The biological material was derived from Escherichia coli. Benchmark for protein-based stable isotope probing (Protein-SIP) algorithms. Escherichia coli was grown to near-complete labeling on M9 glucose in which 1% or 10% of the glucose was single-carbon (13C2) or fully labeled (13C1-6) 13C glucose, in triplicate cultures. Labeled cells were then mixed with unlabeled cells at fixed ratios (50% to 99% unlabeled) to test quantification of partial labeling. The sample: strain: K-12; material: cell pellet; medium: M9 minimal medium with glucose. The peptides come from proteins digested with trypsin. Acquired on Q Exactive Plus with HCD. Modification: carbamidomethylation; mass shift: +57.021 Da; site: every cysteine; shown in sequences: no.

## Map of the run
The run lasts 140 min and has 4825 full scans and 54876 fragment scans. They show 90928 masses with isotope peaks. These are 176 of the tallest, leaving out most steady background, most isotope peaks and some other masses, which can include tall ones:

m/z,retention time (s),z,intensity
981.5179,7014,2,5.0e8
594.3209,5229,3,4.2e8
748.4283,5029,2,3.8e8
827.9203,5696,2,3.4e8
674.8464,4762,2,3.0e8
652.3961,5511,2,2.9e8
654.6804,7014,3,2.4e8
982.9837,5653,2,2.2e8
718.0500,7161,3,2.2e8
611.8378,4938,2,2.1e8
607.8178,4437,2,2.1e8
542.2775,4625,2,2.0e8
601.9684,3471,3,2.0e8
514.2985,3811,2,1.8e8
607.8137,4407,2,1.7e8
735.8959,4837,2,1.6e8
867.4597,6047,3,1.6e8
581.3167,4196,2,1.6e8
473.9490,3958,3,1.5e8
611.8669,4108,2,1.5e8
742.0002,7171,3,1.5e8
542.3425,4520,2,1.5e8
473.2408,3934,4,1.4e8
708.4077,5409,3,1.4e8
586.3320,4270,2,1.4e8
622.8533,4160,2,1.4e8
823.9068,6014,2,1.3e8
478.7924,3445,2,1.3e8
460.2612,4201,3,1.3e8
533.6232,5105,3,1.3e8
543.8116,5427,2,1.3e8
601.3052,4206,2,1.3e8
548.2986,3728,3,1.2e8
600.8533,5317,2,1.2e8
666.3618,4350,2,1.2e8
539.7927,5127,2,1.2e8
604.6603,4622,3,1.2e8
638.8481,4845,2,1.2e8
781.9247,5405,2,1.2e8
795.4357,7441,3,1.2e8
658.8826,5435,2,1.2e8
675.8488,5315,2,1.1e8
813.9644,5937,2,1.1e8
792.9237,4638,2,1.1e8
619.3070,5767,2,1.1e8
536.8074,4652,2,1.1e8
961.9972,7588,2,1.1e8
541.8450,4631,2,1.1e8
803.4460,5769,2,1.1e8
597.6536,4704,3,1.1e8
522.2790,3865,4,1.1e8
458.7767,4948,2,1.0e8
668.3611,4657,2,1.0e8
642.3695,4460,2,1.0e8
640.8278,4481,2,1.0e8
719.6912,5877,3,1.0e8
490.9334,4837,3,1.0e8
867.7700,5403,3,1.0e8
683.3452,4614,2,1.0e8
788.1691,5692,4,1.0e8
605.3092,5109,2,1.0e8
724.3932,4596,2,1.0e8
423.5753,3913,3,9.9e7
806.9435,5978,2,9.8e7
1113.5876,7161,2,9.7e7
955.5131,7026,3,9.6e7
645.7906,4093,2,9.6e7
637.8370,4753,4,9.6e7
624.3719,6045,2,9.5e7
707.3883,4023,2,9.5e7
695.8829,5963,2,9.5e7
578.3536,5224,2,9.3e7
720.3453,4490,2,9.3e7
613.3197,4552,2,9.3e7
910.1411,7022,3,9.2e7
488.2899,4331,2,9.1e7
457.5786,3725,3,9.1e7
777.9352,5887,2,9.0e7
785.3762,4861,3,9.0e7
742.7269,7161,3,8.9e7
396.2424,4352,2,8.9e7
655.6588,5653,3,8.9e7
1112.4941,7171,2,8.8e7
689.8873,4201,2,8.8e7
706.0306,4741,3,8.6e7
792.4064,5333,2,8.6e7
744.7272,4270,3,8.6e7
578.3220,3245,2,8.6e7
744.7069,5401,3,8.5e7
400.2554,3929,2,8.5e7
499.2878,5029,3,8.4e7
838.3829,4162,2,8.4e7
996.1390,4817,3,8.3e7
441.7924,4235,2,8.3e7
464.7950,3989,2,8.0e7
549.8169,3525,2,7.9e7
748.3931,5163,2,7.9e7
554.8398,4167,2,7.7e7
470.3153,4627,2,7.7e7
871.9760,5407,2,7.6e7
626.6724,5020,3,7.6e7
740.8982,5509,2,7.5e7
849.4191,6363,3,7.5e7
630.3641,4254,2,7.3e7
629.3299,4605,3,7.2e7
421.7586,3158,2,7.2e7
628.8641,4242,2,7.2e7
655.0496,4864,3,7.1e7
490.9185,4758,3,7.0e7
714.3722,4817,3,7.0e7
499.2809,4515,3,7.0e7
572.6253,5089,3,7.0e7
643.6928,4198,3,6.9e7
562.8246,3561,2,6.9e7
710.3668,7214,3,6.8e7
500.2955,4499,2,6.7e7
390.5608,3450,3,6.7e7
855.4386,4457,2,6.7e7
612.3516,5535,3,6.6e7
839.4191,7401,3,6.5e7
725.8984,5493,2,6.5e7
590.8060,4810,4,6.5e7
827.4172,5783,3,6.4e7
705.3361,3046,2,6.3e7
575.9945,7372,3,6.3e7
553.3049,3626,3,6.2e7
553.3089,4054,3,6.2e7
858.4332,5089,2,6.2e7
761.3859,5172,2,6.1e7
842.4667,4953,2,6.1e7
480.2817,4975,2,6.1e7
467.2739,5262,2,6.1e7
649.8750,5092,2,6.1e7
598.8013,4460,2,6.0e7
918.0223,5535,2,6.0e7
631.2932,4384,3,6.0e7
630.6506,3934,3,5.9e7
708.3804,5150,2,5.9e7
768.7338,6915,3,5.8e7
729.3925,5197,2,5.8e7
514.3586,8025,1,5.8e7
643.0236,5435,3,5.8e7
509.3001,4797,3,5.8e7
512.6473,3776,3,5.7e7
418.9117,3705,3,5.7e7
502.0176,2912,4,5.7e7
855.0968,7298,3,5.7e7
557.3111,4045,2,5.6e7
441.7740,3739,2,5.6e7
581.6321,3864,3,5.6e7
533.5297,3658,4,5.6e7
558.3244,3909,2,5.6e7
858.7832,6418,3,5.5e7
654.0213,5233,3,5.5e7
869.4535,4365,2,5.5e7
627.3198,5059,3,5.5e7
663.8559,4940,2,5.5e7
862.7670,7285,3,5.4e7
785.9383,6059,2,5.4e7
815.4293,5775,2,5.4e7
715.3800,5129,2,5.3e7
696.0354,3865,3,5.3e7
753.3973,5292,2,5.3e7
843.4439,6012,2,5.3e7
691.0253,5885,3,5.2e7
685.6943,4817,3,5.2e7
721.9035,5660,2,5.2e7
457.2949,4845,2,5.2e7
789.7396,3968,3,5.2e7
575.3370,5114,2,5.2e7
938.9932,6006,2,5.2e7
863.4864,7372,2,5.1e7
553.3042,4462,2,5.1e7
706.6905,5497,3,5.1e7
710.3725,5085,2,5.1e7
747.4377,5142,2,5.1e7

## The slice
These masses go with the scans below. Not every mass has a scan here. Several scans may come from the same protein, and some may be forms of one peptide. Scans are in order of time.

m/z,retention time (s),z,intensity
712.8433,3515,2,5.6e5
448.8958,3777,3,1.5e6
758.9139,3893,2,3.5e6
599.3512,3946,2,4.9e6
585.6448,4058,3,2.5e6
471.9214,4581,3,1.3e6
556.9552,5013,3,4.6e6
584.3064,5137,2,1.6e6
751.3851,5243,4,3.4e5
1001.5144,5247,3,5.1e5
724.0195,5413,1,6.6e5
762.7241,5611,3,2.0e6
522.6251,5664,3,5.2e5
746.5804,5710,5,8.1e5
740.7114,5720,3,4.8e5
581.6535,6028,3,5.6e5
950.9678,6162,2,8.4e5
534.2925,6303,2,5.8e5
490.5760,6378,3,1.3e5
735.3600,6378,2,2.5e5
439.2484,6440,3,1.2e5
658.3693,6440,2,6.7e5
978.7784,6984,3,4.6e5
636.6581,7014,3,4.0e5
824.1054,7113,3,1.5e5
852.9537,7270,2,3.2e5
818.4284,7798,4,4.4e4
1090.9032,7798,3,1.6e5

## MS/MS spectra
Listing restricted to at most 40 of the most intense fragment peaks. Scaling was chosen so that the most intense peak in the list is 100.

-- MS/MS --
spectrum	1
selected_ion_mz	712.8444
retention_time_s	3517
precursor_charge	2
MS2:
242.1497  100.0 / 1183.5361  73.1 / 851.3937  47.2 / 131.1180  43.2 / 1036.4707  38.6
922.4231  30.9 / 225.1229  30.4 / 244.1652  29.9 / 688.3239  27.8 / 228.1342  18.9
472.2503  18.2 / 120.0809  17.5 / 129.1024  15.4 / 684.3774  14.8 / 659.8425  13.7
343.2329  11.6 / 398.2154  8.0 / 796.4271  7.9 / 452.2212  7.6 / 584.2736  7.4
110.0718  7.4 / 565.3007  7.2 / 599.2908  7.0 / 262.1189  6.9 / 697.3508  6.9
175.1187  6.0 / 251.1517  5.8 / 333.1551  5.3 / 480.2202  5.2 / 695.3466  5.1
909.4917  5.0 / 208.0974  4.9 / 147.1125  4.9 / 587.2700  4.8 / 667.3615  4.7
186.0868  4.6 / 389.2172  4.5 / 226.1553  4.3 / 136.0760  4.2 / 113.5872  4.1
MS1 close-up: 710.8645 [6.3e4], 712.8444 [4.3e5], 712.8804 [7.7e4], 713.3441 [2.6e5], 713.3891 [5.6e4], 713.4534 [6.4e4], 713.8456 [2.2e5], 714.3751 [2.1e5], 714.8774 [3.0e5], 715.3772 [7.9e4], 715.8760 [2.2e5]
Interpretation: LQFNAYTDNNPK, 99%
Source protein: Glucans biosynthesis protein D (mdoD, Q8X9V1)
Peak assignments: {"120.0809": "imm. F", "129.1024": "y1-H2O", "136.0760": "imm. Y", "147.1125": "y1", "186.0868": "NA internal", "225.1229": "b2-NH3", "226.1553": "y2-H2O", "242.1497": "b2", "244.1652": "y2", "262.1189": "FN internal", "333.1551": "FNA internal", "389.2172": "b3", "472.2503": "y4", "688.3239": "y6", "851.3937": "y7", "922.4231": "y8", "1036.4707": "y9", "1183.5361": "y10"}

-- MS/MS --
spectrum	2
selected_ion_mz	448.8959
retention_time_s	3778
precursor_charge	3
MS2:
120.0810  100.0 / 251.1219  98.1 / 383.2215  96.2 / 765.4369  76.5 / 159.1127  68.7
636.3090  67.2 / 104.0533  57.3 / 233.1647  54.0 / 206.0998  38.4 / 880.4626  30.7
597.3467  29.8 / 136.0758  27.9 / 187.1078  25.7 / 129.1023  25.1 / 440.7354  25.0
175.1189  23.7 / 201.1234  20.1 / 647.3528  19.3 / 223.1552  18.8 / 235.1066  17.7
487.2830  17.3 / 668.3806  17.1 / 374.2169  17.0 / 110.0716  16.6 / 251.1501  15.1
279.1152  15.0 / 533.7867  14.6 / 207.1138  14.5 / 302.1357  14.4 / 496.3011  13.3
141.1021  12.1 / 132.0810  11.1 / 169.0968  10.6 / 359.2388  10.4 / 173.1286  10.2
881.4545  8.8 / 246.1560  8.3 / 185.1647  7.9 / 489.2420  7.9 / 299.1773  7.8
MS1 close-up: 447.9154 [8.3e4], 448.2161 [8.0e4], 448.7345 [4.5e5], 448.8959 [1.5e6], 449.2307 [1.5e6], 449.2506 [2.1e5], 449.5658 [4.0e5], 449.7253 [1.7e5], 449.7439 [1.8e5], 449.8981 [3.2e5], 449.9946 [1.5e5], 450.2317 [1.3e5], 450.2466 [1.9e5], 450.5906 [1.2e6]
Interpretation: MFSVDPATHLAR, 99%
Source protein: Glucans biosynthesis protein D (mdoD, Q8X9V1)
Peak assignments: {"104.0533": "imm. M", "110.0716": "imm. H", "120.0810": "imm. F", "141.1021": "PA-CO internal", "159.1127": "SV-CO internal", "169.0968": "PA internal", "175.1189": "y1", "187.1078": "SV internal", "207.1138": "FS-CO internal", "223.1552": "HL-CO internal", "235.1066": "FS internal", "246.1560": "y2", "251.1219": "a2", "251.1501": "HL internal", "279.1152": "b2", "299.1773": "y5^2", "302.1357": "SVD internal", "359.2388": "y3", "374.2169": "y7-H2O^2", "383.2215": "y7^2", "440.7354": "y8^2", "496.3011": "y4", "533.7867": "y10^2", "597.3467": "y5", "668.3806": "y6", "765.4369": "y7", "880.4626": "y8"}

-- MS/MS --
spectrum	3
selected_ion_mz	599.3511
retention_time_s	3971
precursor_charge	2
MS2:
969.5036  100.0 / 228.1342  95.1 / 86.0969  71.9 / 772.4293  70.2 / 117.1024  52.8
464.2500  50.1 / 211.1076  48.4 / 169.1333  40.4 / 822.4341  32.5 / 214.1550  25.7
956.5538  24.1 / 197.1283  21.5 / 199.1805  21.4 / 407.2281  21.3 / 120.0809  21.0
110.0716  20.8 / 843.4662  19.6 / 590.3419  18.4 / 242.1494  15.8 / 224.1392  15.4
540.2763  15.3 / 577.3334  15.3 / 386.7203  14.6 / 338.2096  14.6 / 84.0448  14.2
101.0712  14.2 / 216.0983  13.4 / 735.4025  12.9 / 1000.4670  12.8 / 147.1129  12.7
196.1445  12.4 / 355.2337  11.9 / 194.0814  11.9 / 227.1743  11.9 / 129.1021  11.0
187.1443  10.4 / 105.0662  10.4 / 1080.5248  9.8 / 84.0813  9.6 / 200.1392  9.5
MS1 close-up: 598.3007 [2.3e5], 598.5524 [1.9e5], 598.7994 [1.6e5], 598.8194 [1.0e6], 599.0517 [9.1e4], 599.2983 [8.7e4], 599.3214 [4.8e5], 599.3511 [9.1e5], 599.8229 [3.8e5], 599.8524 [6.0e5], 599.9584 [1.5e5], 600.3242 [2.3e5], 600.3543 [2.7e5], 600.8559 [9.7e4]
Interpretation: QLLAPVNSISR, 90%
Source protein: Glutathione S-transferase GstA (gstA, P0A9D3)
Peak assignments: {"84.0448": "imm. Q-NH3", "86.0969": "imm. L/I", "101.0712": "a1", "214.1550": "a2", "224.1392": "b2-H2O", "242.1494": "b2", "338.2096": "b3-NH3", "355.2337": "b3", "386.7203": "y7^2", "590.3419": "p-H2O^2", "772.4293": "y7", "843.4662": "y8", "956.5538": "y9"}
Likely co-fragmented peptide: VQFSSAIGPYK, 2+, precursor 598.82. Ions: y1 147.1129, b2 228.1342, y3 407.2281, y4 464.2500, y5 577.3334, y7 735.4025, y8 822.4341, y9 969.5036

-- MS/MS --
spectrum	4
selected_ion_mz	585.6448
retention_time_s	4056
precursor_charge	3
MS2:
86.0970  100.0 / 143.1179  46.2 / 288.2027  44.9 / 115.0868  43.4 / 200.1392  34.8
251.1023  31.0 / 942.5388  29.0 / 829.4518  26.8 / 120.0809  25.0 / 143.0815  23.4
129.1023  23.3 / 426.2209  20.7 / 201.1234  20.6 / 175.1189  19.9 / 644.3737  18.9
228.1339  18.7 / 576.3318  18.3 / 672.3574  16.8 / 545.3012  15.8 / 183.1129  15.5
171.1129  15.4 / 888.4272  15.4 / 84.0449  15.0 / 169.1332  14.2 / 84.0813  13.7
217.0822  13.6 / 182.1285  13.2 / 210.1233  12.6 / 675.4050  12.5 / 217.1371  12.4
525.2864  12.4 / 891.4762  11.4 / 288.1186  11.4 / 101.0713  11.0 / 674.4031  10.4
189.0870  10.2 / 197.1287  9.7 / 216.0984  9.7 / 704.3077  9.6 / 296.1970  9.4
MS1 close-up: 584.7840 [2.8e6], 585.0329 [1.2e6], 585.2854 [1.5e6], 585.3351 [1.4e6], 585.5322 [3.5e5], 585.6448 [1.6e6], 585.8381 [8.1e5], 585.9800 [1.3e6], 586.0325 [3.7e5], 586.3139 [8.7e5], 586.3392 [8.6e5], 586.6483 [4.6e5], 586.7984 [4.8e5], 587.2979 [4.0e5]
Interpretation: AVTNSPVVVALDYHNR, 90%
Source protein: Orotidine 5'-phosphate decarboxylase (pyrF, P58640)
Peak assignments: {"86.0970": "imm. L/I", "143.1179": "a2", "171.1129": "b2", "175.1189": "y1", "296.1970": "PVV internal", "426.2209": "y3", "704.3077": "y5", "888.4272": "y7"}
Likely co-fragmented peptide: QVIGQVAADLR, 2+, precursor 585.34. Ions: b2 228.1339, y2 288.2027, y5 545.3012, y6 644.3737, y8 829.4518, y9 942.5388

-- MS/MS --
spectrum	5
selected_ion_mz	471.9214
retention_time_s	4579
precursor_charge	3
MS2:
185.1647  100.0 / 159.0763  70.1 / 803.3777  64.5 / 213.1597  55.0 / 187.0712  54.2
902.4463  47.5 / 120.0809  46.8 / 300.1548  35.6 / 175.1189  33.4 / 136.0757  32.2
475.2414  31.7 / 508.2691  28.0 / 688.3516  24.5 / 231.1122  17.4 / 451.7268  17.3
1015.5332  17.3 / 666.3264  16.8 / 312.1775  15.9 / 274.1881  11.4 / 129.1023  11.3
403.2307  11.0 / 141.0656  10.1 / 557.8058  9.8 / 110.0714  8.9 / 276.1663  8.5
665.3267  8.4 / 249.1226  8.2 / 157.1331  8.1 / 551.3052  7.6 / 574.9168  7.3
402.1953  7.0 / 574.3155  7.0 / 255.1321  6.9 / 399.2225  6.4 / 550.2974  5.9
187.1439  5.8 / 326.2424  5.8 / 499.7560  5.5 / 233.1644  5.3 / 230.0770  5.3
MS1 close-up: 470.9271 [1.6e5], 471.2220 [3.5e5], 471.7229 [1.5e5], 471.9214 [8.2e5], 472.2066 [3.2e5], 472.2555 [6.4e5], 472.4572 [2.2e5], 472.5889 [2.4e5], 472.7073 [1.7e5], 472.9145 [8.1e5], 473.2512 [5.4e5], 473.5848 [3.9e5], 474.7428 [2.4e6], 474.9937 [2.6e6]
Interpretation: DALVLVDNVYHR, 99%
Source protein: Multifunctional conjugation protein TraI (traI, P14565)
Peak assignments: {"110.0714": "imm. H", "136.0757": "imm. Y", "159.0763": "a2", "175.1189": "y1", "185.1647": "LV-CO internal", "187.0712": "b2", "213.1597": "LV internal", "230.0770": "DN internal", "300.1548": "b3", "312.1775": "y2", "326.2424": "LVL internal", "399.2225": "b4", "402.1953": "y6^2", "451.7268": "y7^2", "475.2414": "y3", "499.7560": "y8-NH3^2", "508.2691": "y8^2", "557.8058": "y9^2", "688.3516": "y5", "803.3777": "y6", "902.4463": "y7", "1015.5332": "y8"}

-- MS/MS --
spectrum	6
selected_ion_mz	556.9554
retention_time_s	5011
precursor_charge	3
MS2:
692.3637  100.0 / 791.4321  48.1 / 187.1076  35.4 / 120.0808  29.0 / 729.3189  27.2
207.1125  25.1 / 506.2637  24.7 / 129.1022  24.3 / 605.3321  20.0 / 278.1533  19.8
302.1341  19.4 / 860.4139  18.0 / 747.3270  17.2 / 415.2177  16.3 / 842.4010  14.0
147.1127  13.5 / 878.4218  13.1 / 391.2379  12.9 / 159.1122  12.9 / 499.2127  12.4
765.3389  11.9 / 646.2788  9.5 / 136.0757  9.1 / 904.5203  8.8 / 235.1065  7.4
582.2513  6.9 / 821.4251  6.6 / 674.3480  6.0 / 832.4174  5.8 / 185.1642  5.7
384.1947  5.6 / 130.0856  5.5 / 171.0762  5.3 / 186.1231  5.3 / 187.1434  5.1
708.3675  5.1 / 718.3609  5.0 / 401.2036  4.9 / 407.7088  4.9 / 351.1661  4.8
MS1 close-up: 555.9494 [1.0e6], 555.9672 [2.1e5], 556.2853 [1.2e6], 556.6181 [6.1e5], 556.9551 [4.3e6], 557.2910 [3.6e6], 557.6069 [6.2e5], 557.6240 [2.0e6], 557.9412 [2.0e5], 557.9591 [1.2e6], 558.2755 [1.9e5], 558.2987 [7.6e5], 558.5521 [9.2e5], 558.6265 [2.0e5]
Interpretation: ESGKDFTLVSVDLMK, 99%
Source protein: Glutathione S-transferase GstA (gstA, P0A9D3)
Peak assignments: {"120.0808": "imm. F", "129.1022": "y1-H2O", "130.0856": "y1-NH3", "147.1127": "y1", "159.1122": "VS-CO internal", "186.1231": "GK internal", "187.1076": "VS internal", "278.1533": "y2", "302.1341": "SVD internal", "391.2379": "y3", "401.2036": "VSVD internal", "415.2177": "SVDL internal", "499.2127": "b5-H2O", "506.2637": "y4", "605.3321": "y5", "646.2788": "b6-H2O", "674.3480": "y6-H2O", "692.3637": "y6", "747.3270": "b7-H2O", "765.3389": "b7", "791.4321": "y7", "860.4139": "b8-H2O", "878.4218": "b8", "904.5203": "y8"}

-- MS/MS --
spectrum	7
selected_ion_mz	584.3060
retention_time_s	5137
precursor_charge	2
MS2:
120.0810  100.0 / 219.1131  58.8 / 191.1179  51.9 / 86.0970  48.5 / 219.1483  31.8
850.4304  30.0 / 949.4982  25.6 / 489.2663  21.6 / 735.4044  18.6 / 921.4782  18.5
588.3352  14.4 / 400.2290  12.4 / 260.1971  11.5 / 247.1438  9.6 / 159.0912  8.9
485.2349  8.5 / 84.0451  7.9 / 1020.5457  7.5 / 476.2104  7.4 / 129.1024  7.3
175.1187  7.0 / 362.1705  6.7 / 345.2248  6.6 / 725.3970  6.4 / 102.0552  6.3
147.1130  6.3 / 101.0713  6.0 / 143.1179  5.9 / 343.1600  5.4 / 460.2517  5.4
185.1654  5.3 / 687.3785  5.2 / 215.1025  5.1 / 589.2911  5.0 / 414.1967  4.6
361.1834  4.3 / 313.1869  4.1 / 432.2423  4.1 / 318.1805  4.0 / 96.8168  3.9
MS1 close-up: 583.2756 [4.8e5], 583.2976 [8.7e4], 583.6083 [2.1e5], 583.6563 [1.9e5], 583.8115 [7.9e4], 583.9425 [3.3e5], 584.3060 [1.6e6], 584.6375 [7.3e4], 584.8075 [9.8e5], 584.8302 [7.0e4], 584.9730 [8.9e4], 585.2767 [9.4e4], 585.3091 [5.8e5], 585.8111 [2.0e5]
Interpretation: FAVDFVGGDLK, 99%
Source protein: Glucans biosynthesis protein D (mdoD, Q8X9V1)
Peak assignments: {"86.0970": "imm. L/I", "120.0810": "imm. F", "129.1024": "y1-H2O", "147.1130": "y1", "191.1179": "a2", "215.1025": "VD internal", "219.1131": "b2", "219.1483": "FV-CO internal", "247.1438": "FV internal", "260.1971": "y2", "318.1805": "b3", "343.1600": "GGDL internal", "362.1705": "VDF internal", "432.2423": "y4", "489.2663": "y5", "588.3352": "y6", "735.4044": "y7", "850.4304": "y8", "949.4982": "y9", "1020.5457": "y10"}

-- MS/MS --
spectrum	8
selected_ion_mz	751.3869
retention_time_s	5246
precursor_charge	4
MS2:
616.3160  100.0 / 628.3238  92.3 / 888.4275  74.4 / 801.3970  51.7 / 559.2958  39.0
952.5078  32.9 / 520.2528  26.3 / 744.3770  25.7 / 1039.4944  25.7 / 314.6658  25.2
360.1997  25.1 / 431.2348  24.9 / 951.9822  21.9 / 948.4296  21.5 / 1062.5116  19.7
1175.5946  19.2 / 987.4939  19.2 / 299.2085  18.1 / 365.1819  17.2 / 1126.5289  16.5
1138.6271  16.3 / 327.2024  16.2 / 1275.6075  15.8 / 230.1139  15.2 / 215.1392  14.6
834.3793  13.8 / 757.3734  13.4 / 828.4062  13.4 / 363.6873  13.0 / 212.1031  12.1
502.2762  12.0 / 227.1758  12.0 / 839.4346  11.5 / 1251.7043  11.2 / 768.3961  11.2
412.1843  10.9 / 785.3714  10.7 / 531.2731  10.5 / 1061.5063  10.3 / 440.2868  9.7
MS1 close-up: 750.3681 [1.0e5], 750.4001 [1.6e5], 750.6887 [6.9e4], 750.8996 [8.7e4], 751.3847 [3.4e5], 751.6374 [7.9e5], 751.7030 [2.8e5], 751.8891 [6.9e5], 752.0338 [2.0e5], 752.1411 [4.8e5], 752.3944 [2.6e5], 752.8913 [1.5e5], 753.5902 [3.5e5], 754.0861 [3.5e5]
Interpretation: TAGYSDAVSVLAQDRPSLAIVSGQGGAAGQR, 90%
Source protein: Multifunctional conjugation protein TraI (traI, P14565)
Peak assignments: {"212.1031": "b3-H2O", "230.1139": "b3", "360.1997": "y3", "431.2348": "y4", "502.2762": "y5", "559.2958": "y6", "616.3160": "y7", "744.3770": "y8", "801.3970": "y9", "888.4275": "y10", "951.9822": "b19^2", "987.4939": "y11"}

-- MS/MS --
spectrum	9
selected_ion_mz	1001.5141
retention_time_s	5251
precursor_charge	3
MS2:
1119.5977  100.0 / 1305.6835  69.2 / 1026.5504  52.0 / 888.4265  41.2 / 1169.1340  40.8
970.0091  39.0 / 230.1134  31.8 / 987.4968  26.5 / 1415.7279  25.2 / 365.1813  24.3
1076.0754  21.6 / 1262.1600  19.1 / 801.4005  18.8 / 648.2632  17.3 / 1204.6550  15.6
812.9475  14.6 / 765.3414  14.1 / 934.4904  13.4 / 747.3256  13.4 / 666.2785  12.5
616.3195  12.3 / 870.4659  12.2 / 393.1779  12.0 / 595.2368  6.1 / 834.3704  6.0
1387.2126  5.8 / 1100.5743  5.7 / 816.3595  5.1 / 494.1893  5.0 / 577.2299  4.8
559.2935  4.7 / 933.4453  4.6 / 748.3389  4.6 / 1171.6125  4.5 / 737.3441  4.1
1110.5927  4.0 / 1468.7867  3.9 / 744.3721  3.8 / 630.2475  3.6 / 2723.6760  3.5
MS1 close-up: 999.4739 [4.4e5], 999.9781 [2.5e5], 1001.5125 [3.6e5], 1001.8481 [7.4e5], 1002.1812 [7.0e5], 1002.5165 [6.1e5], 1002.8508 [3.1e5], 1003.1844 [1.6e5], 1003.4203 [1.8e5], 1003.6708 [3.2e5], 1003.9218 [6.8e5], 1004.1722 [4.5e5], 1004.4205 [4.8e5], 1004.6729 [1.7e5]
The same neutral mass as scan 8, in a different charge state and at about the same time. Shared peaks include that scan's b3, y6, y7, y8, y9, y10 and y11.
Interpretation: TAGYSDAVSVLAQDRPSLAIVSGQGGAAGQR, 99%
Source protein: Multifunctional conjugation protein TraI (traI, P14565)
Peak assignments: {"230.1134": "b3", "365.1813": "a4", "393.1779": "b4", "559.2935": "y6", "577.2299": "b6-H2O", "595.2368": "b6", "616.3195": "y7", "648.2632": "b7-H2O", "666.2785": "b7", "737.3441": "a8", "744.3721": "y8", "747.3256": "b8-H2O", "765.3414": "b8", "801.4005": "y9", "812.9475": "y17^2", "834.3704": "b9-H2O", "870.4659": "y18^2", "888.4265": "y10", "934.4904": "y19^2", "970.0091": "y20^2", "987.4968": "y11", "1026.5504": "y21^2", "1076.0754": "y22^2", "1100.5743": "y12", "1110.5927": "y23-H2O^2", "1119.5977": "y23^2", "1169.1340": "y24^2", "1171.6125": "y13", "1204.6550": "y25^2", "1262.1600": "y26^2", "1305.6835": "y27^2", "1387.2126": "y28^2", "1415.7279": "y29^2", "1468.7867": "y16"}

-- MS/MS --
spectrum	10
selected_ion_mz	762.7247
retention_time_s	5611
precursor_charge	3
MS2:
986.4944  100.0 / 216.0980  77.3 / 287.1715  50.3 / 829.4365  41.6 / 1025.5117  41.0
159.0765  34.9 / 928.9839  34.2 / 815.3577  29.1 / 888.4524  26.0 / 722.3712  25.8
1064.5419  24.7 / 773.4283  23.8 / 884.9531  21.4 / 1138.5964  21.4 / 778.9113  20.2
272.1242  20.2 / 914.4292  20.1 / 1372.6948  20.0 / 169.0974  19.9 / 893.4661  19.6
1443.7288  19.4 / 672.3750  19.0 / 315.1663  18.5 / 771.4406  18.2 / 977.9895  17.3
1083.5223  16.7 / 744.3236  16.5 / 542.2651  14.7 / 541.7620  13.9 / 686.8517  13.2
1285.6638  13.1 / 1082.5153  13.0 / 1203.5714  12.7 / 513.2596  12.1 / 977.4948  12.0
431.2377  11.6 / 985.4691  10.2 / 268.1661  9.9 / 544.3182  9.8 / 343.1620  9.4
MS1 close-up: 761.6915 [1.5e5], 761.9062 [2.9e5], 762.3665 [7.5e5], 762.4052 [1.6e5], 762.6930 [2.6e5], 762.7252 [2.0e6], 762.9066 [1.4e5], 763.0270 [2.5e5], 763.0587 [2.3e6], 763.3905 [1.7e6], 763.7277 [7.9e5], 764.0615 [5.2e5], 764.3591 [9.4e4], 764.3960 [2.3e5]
Interpretation: SAGVDAQTLASFLHDTQLQQR, 90%
Source protein: Multifunctional conjugation protein TraI (traI, P14565)
Peak assignments: {"159.0765": "b2", "216.0980": "b3", "272.1242": "GVD internal", "287.1715": "a4", "315.1663": "b4", "343.1620": "AGVD internal", "431.2377": "y3", "513.2596": "y8^2", "544.3182": "y4", "672.3750": "y5", "686.8517": "y11^2", "722.3712": "y12^2", "773.4283": "y6", "778.9113": "y13^2", "829.4365": "y14^2", "884.9531": "y15-NH3^2", "888.4524": "y7", "893.4661": "y15^2", "928.9839": "y16^2", "977.4948": "y17-H2O^2", "977.9895": "y17-NH3^2", "986.4944": "y17^2", "1025.5117": "y8", "1064.5419": "y19^2", "1138.5964": "y9", "1285.6638": "y10", "1372.6948": "y11", "1443.7288": "y12"}

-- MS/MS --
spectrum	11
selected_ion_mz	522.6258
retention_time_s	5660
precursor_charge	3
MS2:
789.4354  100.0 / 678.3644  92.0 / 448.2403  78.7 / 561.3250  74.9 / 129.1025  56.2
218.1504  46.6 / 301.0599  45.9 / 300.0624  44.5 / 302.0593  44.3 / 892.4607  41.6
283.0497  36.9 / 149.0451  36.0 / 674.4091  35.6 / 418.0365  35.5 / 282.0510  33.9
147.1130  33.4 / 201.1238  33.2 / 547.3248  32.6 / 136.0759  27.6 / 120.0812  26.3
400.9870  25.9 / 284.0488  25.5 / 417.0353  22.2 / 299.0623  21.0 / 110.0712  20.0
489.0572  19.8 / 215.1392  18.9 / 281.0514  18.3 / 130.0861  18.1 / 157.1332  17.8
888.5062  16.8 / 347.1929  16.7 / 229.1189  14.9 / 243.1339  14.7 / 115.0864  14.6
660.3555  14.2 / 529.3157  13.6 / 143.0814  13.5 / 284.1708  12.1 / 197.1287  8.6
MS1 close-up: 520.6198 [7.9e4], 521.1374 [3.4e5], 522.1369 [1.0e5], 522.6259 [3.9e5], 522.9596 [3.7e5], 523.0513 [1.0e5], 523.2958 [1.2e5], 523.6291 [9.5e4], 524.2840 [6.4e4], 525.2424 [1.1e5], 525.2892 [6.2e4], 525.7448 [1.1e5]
Interpretation: KLAFSMVDLLTEAK, 99%
Source protein: Multifunctional conjugation protein TraI (traI, P14565)
Peak assignments: {"120.0812": "imm. F", "129.1025": "y1-H2O", "130.0861": "y1-NH3", "147.1130": "y1", "197.1287": "LT-H2O internal", "201.1238": "y2-NH3", "215.1392": "LT internal", "218.1504": "y2", "229.1189": "DL internal", "347.1929": "y3", "448.2403": "y4", "529.3157": "b5-H2O", "547.3248": "b5", "561.3250": "y5", "660.3555": "b6-H2O", "674.4091": "y6", "678.3644": "b6", "789.4354": "y7", "888.5062": "y8", "892.4607": "b8"}

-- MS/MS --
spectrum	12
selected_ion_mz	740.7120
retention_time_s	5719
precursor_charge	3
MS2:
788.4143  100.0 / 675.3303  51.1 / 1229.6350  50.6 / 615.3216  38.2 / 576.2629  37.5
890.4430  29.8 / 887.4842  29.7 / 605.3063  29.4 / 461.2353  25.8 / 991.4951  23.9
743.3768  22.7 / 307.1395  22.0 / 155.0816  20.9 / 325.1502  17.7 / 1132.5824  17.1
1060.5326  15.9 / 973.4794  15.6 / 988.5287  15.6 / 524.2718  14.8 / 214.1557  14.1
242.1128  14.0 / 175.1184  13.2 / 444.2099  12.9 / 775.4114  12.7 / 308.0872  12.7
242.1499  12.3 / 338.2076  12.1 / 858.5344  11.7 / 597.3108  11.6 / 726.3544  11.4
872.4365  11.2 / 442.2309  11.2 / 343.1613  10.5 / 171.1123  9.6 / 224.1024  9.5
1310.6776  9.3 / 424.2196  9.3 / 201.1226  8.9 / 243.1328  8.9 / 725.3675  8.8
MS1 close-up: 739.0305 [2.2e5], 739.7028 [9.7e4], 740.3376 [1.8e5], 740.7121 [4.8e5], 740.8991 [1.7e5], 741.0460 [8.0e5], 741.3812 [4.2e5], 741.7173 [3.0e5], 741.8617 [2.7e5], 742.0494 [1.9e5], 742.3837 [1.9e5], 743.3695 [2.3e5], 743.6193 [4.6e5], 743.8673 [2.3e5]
Interpretation: QLLEGMAFTPGSTVIVDQGEK, 99%
Source protein: Multifunctional conjugation protein TraI (traI, P14565)
Peak assignments: {"155.0816": "PG internal", "201.1226": "TV internal", "214.1557": "a2", "224.1024": "PGS-H2O internal", "242.1128": "PGS internal", "242.1499": "b2", "243.1328": "LE internal", "338.2076": "b3-NH3", "343.1613": "VDQ internal", "442.2309": "PGSTV internal", "444.2099": "y4-NH3", "461.2353": "y4", "524.2718": "b5-NH3", "576.2629": "y5", "615.3216": "y12^2", "675.3303": "y6", "725.3675": "b7-H2O", "726.3544": "b7-NH3", "743.3768": "b7", "788.4143": "y7", "872.4365": "b8-H2O", "887.4842": "y8", "890.4430": "b8", "973.4794": "b9-H2O", "988.5287": "y9", "991.4951": "b9", "1132.5824": "y11", "1229.6350": "y12"}

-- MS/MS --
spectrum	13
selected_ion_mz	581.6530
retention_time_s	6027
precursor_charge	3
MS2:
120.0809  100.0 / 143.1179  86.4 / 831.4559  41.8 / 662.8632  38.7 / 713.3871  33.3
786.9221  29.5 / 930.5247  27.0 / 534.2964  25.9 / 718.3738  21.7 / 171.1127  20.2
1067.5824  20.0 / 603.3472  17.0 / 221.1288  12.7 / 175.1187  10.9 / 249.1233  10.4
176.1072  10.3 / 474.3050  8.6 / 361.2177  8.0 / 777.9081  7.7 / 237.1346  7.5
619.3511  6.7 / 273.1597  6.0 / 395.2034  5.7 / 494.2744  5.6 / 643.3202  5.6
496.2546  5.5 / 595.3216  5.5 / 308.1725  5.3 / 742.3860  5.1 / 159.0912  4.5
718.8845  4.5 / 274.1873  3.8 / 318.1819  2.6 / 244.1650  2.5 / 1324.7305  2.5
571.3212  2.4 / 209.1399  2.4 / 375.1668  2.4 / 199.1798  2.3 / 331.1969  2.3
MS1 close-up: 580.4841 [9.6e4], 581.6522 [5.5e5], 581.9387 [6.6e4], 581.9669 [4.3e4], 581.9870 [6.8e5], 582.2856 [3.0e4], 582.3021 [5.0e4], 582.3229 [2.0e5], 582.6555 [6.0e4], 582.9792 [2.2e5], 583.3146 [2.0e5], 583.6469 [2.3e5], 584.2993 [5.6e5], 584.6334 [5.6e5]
Interpretation: GLFTSGIHVLDELSVR, 99%
Source protein: Multifunctional conjugation protein TraI (traI, P14565)
Peak assignments: {"120.0809": "imm. F", "143.1179": "a2", "171.1127": "b2", "175.1187": "y1", "209.1399": "HV-CO internal", "221.1288": "FT-CO internal", "237.1346": "HV internal", "249.1233": "FT internal", "274.1873": "y2", "308.1725": "GIH internal", "318.1819": "b3", "361.2177": "y3", "395.2034": "SGIH internal", "474.3050": "y4", "534.2964": "y9^2", "603.3472": "y5", "619.3511": "y11^2", "662.8632": "y12^2", "713.3871": "y13^2", "718.3738": "y6", "777.9081": "y14-H2O^2", "786.9221": "y14^2", "831.4559": "y7", "930.5247": "y8", "1067.5824": "y9", "1324.7305": "y12"}

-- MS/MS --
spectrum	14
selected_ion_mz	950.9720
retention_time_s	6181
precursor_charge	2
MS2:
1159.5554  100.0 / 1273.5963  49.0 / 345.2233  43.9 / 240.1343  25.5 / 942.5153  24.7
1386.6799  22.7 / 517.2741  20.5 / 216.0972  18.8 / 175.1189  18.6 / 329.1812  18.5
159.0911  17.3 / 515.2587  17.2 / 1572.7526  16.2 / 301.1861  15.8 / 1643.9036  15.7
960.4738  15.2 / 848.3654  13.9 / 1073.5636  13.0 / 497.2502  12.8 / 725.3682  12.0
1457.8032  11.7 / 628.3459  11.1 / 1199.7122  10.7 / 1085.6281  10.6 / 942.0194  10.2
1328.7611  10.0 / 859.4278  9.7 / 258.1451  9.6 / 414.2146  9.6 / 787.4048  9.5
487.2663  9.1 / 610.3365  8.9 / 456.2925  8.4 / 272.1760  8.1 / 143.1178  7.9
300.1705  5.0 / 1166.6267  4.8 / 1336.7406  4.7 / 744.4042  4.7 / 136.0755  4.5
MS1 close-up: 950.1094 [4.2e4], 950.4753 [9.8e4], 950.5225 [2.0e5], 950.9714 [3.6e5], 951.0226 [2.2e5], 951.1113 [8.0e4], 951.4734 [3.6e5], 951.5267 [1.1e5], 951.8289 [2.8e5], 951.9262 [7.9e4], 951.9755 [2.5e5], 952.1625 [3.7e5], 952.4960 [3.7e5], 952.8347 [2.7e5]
Interpretation: SAGIWLNPLTTDDGN(+0.98)GLR, 98%
Source protein: Multifunctional conjugation protein TraI (traI, P14565)
Peak assignments: {"159.0911": "imm. W", "175.1189": "y1", "216.0972": "b3", "272.1760": "IW-CO internal", "300.1705": "IW internal", "301.1861": "a4", "329.1812": "b4", "345.2233": "y3", "414.2146": "WLN internal", "487.2663": "a5", "497.2502": "b5-H2O", "515.2587": "b5", "517.2741": "y5", "610.3365": "b6-H2O", "628.3459": "b6", "848.3654": "y8", "1159.5554": "y11", "1273.5963": "y12", "1386.6799": "y13", "1572.7526": "y14"}

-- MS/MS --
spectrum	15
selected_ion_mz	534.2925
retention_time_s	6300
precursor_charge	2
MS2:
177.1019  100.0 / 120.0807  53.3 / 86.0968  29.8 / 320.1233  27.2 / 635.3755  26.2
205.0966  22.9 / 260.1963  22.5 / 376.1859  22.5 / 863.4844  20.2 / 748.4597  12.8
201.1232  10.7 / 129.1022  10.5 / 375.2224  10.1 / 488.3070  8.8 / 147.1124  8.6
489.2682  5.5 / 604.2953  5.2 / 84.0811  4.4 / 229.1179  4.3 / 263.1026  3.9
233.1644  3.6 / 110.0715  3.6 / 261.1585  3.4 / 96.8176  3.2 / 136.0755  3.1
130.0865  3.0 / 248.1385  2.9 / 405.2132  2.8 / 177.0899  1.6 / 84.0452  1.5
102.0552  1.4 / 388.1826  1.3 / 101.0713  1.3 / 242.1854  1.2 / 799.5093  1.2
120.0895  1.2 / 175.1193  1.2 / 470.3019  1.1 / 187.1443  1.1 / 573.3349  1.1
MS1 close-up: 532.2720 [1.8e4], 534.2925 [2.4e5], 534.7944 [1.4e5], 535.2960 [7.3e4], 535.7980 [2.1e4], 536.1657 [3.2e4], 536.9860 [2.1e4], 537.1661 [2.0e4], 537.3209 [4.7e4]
Interpretation: GFDIFLDLK, 99%
Source protein: Orotidine 5'-phosphate decarboxylase (pyrF, P58640)
Peak assignments: {"84.0811": "imm. K-NH3", "86.0968": "imm. L/I", "120.0807": "imm. F", "129.1022": "y1-H2O", "130.0865": "y1-NH3", "147.1124": "y1", "177.1019": "a2", "201.1232": "DI-CO internal", "205.0966": "b2", "229.1179": "DI internal", "233.1644": "IF-CO internal", "242.1854": "y2-H2O", "260.1963": "y2", "261.1585": "IF internal", "263.1026": "FD internal", "320.1233": "b3", "375.2224": "y3", "376.1859": "FDI internal", "488.3070": "y4", "489.2682": "DIFL internal", "635.3755": "y5", "748.4597": "y6", "863.4844": "y7"}

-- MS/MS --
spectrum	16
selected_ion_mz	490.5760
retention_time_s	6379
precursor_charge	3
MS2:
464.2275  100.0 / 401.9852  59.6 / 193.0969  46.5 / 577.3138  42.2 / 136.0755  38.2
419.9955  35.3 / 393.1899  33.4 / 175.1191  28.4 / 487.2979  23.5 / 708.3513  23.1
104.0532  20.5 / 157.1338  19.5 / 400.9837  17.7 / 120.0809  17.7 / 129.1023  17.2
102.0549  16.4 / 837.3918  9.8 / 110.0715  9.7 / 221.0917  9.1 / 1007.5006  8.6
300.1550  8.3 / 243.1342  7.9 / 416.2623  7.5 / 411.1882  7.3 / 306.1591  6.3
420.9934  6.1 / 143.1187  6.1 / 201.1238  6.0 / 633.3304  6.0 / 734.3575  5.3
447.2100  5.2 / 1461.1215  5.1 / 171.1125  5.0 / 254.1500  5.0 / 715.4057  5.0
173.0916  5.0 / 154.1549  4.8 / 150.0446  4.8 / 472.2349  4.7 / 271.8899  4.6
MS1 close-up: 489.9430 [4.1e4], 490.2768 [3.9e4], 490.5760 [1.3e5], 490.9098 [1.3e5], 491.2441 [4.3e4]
Interpretation: GYIEGLEMLASMR, 99%
Source protein: Glutamate-pyruvate aminotransferase AlaA (alaA, P0A959)
Peak assignments: {"102.0549": "imm. E", "104.0532": "imm. M", "136.0755": "imm. Y", "143.1187": "GL-CO internal", "171.1125": "GL internal", "175.1191": "y1", "193.0969": "a2", "221.0917": "b2", "243.1342": "IE internal", "300.1550": "IEG internal", "306.1591": "y2", "393.1899": "y3", "464.2275": "y4", "577.3138": "y5", "633.3304": "b6", "708.3513": "y6", "837.3918": "y7", "1007.5006": "y9"}

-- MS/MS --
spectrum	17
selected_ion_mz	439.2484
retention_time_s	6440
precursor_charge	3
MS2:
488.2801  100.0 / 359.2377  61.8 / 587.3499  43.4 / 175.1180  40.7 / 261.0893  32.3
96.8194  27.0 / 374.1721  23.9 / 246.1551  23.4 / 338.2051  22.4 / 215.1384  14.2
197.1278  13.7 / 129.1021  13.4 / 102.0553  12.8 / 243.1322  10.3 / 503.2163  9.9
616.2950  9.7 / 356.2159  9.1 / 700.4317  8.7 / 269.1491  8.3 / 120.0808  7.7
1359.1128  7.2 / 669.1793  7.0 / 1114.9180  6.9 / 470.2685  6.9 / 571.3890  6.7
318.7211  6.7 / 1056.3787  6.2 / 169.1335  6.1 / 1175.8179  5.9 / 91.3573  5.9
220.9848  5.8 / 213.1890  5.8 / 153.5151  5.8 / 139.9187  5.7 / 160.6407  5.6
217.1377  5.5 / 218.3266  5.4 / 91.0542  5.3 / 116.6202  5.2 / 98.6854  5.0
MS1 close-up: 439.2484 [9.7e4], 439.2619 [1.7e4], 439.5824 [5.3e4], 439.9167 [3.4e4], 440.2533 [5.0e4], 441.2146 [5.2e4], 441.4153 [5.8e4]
Interpretation: ELLMEIVEIAR, 99%
Source protein: Glutamate-pyruvate aminotransferase AlaA (alaA, P0A959)
Peak assignments: {"102.0553": "a1", "175.1180": "y1", "215.1384": "a2", "243.1322": "b2", "246.1551": "y2", "261.0893": "ME internal", "338.2051": "b3-H2O", "356.2159": "b3", "359.2377": "y3", "374.1721": "LME internal", "470.2685": "y4-H2O", "488.2801": "y4", "587.3499": "y5", "616.2950": "b5", "700.4317": "y6"}

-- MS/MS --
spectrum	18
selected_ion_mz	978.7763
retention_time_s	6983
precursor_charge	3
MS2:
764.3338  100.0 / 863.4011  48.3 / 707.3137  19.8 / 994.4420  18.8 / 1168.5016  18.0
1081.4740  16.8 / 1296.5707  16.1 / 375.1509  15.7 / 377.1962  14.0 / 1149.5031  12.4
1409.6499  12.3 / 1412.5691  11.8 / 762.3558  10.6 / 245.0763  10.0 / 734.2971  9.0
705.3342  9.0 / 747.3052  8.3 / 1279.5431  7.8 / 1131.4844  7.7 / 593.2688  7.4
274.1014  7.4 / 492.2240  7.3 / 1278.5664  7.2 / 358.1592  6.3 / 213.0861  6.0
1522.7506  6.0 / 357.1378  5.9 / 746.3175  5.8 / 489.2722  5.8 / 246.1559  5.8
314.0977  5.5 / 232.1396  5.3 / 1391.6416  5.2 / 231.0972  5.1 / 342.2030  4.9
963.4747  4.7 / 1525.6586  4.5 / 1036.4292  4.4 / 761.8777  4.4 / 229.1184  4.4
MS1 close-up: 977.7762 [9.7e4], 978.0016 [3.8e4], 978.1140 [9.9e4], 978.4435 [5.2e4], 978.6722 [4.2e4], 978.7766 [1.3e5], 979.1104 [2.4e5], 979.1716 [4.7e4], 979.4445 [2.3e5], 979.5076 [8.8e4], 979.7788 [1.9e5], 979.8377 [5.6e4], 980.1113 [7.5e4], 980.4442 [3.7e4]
Interpretation: SGETPDFSNTLFLLDESSMVGNTDMAR, 99%
Source protein: Multifunctional conjugation protein TraI (traI, P14565)
Peak assignments: {"213.0861": "PD internal", "229.1184": "LD internal", "231.0972": "ET internal", "245.0763": "DE internal", "246.1559": "y2", "274.1014": "b3", "342.2030": "LLD internal", "357.1378": "b4-H2O", "358.1592": "LDE internal", "375.1509": "b4", "377.1962": "y3", "489.2722": "FLLD internal", "492.2240": "y4", "593.2688": "y5", "707.3137": "y6", "734.2971": "b7", "746.3175": "y7-H2O", "747.3052": "y7-NH3", "764.3338": "y7", "863.4011": "y8", "994.4420": "y9", "1036.4292": "b10", "1081.4740": "y10", "1131.4844": "b11-H2O", "1149.5031": "b11", "1168.5016": "y11", "1278.5664": "b12-H2O", "1279.5431": "b12-NH3", "1296.5707": "b12", "1391.6416": "b13-H2O", "1409.6499": "b13", "1412.5691": "y13", "1522.7506": "b14", "1525.6586": "y14"}

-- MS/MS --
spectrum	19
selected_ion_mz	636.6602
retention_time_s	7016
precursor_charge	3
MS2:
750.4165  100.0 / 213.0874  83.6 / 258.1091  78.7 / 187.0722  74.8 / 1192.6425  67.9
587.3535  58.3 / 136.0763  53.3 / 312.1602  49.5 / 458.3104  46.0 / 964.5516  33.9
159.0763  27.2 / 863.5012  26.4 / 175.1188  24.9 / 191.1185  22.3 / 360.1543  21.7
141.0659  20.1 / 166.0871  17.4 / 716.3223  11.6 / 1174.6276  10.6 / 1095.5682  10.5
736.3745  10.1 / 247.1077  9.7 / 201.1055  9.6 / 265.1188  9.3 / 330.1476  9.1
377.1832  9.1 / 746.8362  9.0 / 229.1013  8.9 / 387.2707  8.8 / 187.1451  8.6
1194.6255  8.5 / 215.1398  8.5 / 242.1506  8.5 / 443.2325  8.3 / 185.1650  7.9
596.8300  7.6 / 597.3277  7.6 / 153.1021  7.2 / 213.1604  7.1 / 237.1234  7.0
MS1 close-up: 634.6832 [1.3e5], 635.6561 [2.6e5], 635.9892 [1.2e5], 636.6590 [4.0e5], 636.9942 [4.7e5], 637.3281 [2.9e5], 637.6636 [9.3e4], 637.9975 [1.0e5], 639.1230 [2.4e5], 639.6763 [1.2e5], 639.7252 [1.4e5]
Interpretation: GEAFPDVPMTLYEAIVR, 99%
Source protein: Multifunctional conjugation protein TraI (traI, P14565)
Peak assignments: {"136.0763": "imm. Y", "159.0763": "a2", "175.1188": "y1", "185.1650": "IV-CO internal", "187.0722": "b2", "187.1451": "TL-CO internal", "201.1055": "PM-CO internal", "213.0874": "PD internal", "213.1604": "IV internal", "215.1398": "TL internal", "229.1013": "PM internal", "258.1091": "b3", "330.1476": "PMT internal", "360.1543": "FPD internal", "387.2707": "y3", "443.2325": "PMTL internal", "458.3104": "y4", "587.3535": "y5", "596.8300": "y10^2", "597.3277": "y10^2+i", "716.3223": "b7", "750.4165": "y6", "863.5012": "y7", "964.5516": "y8", "1174.6276": "y10-H2O", "1192.6425": "y10"}

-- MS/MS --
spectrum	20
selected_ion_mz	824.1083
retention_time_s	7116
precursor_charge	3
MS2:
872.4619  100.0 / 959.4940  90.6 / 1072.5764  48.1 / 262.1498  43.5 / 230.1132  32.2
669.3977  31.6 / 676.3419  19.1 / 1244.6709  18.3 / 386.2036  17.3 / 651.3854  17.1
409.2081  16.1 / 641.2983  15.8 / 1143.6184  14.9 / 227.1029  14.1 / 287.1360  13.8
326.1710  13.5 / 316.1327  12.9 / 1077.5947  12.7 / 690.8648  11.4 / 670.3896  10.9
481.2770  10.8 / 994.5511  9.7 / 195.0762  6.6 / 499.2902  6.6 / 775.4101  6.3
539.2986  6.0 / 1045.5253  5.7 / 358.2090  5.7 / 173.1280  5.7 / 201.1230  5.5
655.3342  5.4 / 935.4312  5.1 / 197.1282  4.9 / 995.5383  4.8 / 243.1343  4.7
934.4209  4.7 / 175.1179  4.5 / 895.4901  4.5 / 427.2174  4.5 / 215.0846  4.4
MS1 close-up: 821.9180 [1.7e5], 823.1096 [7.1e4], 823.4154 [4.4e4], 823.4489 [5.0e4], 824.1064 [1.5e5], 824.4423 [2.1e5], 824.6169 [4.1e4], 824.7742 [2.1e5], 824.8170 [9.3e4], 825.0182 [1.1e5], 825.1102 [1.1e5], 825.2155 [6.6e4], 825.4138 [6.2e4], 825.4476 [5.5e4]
Interpretation: TQGVLGLPEVTMTALSPVWLDSR, 99%
Source protein: Multifunctional conjugation protein TraI (traI, P14565)
Peak assignments: {"173.1280": "VT-CO internal", "175.1179": "y1", "197.1282": "PV internal", "201.1230": "VT internal", "227.1029": "PE internal", "230.1132": "b2", "262.1498": "y2", "287.1360": "b3", "326.1710": "PEV internal", "358.2090": "a4", "386.2036": "b4", "427.2174": "PEVT internal", "481.2770": "b5-H2O", "499.2902": "b5", "651.3854": "b7-H2O", "669.3977": "b7", "676.3419": "y5", "775.4101": "y6", "872.4619": "y7", "895.4901": "b9", "959.4940": "y8", "994.5511": "b10", "1072.5764": "y9", "1077.5947": "b11-H2O", "1143.6184": "y10", "1244.6709": "y11"}

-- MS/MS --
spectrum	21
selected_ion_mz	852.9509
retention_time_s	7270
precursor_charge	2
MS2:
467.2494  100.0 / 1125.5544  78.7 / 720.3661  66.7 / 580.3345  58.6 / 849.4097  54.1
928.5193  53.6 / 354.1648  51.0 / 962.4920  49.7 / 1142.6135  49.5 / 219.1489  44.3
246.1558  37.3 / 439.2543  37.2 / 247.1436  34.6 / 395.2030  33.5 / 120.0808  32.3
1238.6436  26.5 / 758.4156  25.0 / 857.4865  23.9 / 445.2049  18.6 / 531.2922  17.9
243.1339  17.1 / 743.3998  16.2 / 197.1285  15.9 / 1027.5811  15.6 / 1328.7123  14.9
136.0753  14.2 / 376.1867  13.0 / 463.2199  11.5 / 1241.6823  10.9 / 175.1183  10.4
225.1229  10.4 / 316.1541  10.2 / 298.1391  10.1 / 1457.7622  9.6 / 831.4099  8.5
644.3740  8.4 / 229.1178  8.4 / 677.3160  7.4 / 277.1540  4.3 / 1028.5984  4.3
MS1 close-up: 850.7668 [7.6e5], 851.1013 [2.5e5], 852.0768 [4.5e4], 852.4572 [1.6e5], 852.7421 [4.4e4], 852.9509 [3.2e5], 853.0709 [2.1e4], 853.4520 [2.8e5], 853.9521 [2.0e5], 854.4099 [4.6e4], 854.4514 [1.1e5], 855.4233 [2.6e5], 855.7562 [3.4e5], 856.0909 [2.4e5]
Interpretation: (-17.03)-QIEILYIEPIDGYR, 90%
Source protein: Glucans biosynthesis protein D (mdoD, Q8X9V1)
Peak assignments: {"136.0753": "imm. Y", "175.1183": "y1", "197.1285": "a2", "225.1229": "b2", "229.1178": "ID internal", "243.1339": "IE internal", "277.1540": "LY internal", "354.1648": "b3", "395.2030": "y3", "439.2543": "a4", "467.2494": "b4", "580.3345": "b5", "720.3661": "y6", "743.3998": "b6", "849.4097": "y7", "962.4920": "y8", "1125.5544": "y9", "1238.6436": "y10"}
Likely co-fragmented peptide: FVESVDVAVNLGIDAR, 2+, precursor 852.46. Ions: y2 246.1558, b2 247.1436, b3 376.1867, b4 463.2199, y6 644.3740, b6 677.3160, y7 758.4156, y8 857.4865, y9 928.5193, y10 1027.5811, y11 1142.6135, y12 1241.6823, y13 1328.7123, y14 1457.7622

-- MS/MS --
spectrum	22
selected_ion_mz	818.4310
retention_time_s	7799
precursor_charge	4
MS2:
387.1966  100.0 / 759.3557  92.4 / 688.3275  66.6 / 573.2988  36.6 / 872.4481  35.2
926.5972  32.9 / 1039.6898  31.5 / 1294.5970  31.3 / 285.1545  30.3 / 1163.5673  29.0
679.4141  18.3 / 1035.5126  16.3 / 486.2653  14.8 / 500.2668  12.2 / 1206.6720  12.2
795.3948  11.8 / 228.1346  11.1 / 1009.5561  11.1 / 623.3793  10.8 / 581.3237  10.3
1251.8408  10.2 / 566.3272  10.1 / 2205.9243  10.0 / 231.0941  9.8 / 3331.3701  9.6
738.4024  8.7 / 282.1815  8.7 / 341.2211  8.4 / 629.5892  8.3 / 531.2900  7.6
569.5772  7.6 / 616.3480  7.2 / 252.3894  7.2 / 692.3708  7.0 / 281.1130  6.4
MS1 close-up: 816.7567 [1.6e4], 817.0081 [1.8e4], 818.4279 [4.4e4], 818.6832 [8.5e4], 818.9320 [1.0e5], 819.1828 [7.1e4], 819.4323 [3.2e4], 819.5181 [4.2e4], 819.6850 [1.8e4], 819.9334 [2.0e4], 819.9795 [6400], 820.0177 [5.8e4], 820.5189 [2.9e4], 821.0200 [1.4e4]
Interpretation: GQVPALLLDDGTLLTEGVAIMQYLADSVPDR, 90%
Source protein: Glutathione S-transferase GstA (gstA, P0A9D3)
Peak assignments: {"228.1346": "QV internal", "282.1815": "PAL internal", "285.1545": "b3", "387.1966": "y3", "486.2653": "y4", "566.3272": "b6", "573.2988": "y5", "623.3793": "PALLLD internal", "679.4141": "b7", "688.3275": "y6", "759.3557": "y7", "872.4481": "y8", "1035.5126": "y9", "1163.5673": "y10", "1294.5970": "y11"}

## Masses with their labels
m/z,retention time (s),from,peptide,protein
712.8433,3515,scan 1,LQFNAYTDNNPK,mdoD
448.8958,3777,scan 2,MFSVDPATHLAR,mdoD
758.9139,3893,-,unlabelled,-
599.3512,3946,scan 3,QLLAPVNSISR,gstA
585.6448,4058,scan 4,AVTNSPVVVALDYHNR,pyrF
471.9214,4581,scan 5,DALVLVDNVYHR,traI
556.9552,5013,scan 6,ESGKDFTLVSVDLMK,gstA
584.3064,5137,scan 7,FAVDFVGGDLK,mdoD
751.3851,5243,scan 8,TAGYSDAVSVLAQDRPSLAIVSGQGGAAGQR,traI
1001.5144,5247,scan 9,TAGYSDAVSVLAQDRPSLAIVSGQGGAAGQR,traI
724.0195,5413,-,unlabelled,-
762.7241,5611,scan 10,SAGVDAQTLASFLHDTQLQQR,traI
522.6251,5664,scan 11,KLAFSMVDLLTEAK,traI
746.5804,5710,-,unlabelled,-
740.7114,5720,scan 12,QLLEGMAFTPGSTVIVDQGEK,traI
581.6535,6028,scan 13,GLFTSGIHVLDELSVR,traI
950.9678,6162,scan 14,SAGIWLNPLTTDDGN(+0.98)GLR,traI
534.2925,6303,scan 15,GFDIFLDLK,pyrF
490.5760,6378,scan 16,GYIEGLEMLASMR,alaA
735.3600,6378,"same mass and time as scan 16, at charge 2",GYIEGLEMLASMR,alaA
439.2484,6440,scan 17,ELLMEIVEIAR,alaA
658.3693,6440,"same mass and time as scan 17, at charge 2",ELLMEIVEIAR,alaA
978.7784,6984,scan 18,SGETPDFSNTLFLLDESSMVGNTDMAR,traI
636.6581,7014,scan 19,GEAFPDVPMTLYEAIVR,traI
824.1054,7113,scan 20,TQGVLGLPEVTMTALSPVWLDSR,traI
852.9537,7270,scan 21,(-17.03)-QIEILYIEPIDGYR,mdoD
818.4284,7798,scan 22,GQVPALLLDDGTLLTEGVAIMQYLADSVPDR,gstA
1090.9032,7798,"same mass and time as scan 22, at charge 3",GQVPALLLDDGTLLTEGVAIMQYLADSVPDR,gstA

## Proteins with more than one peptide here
- Scans 1, 2, 7 and 21: 4 peptides of Glucans biosynthesis protein D (mdoD, Q8X9V1). These scans cover residues 118-129, 324-335, 455-465 and 485-498 of its 551 residues.
- Scans 3, 6 and 22: 3 peptides of Glutathione S-transferase GstA (gstA, P0A9D3). These scans cover residues 20-34 and 50-91 of its 201 residues.
- Scans 4 and 15: 2 peptides of Orotidine 5'-phosphate decarboxylase (pyrF, P58640). These scans cover residues 11-26 and 65-73 of its 245 residues.
- Scans 5, 8, 9, 10, 11, 12, 13, 14, 18, 19 and 20: 10 peptides of Multifunctional conjugation protein TraI (traI, P14565). These scans cover residues 378-393, 416-446, 492-512, 620-642, 879-892, 1035-1082, 1198-1214, 1285-1296 and 1538-1555 of its 1756 residues.
- Scans 16 and 17: 2 peptides of Glutamate-pyruvate aminotransferase AlaA (alaA, P0A959). These scans cover residues 188-198 and 263-275 of its 405 residues.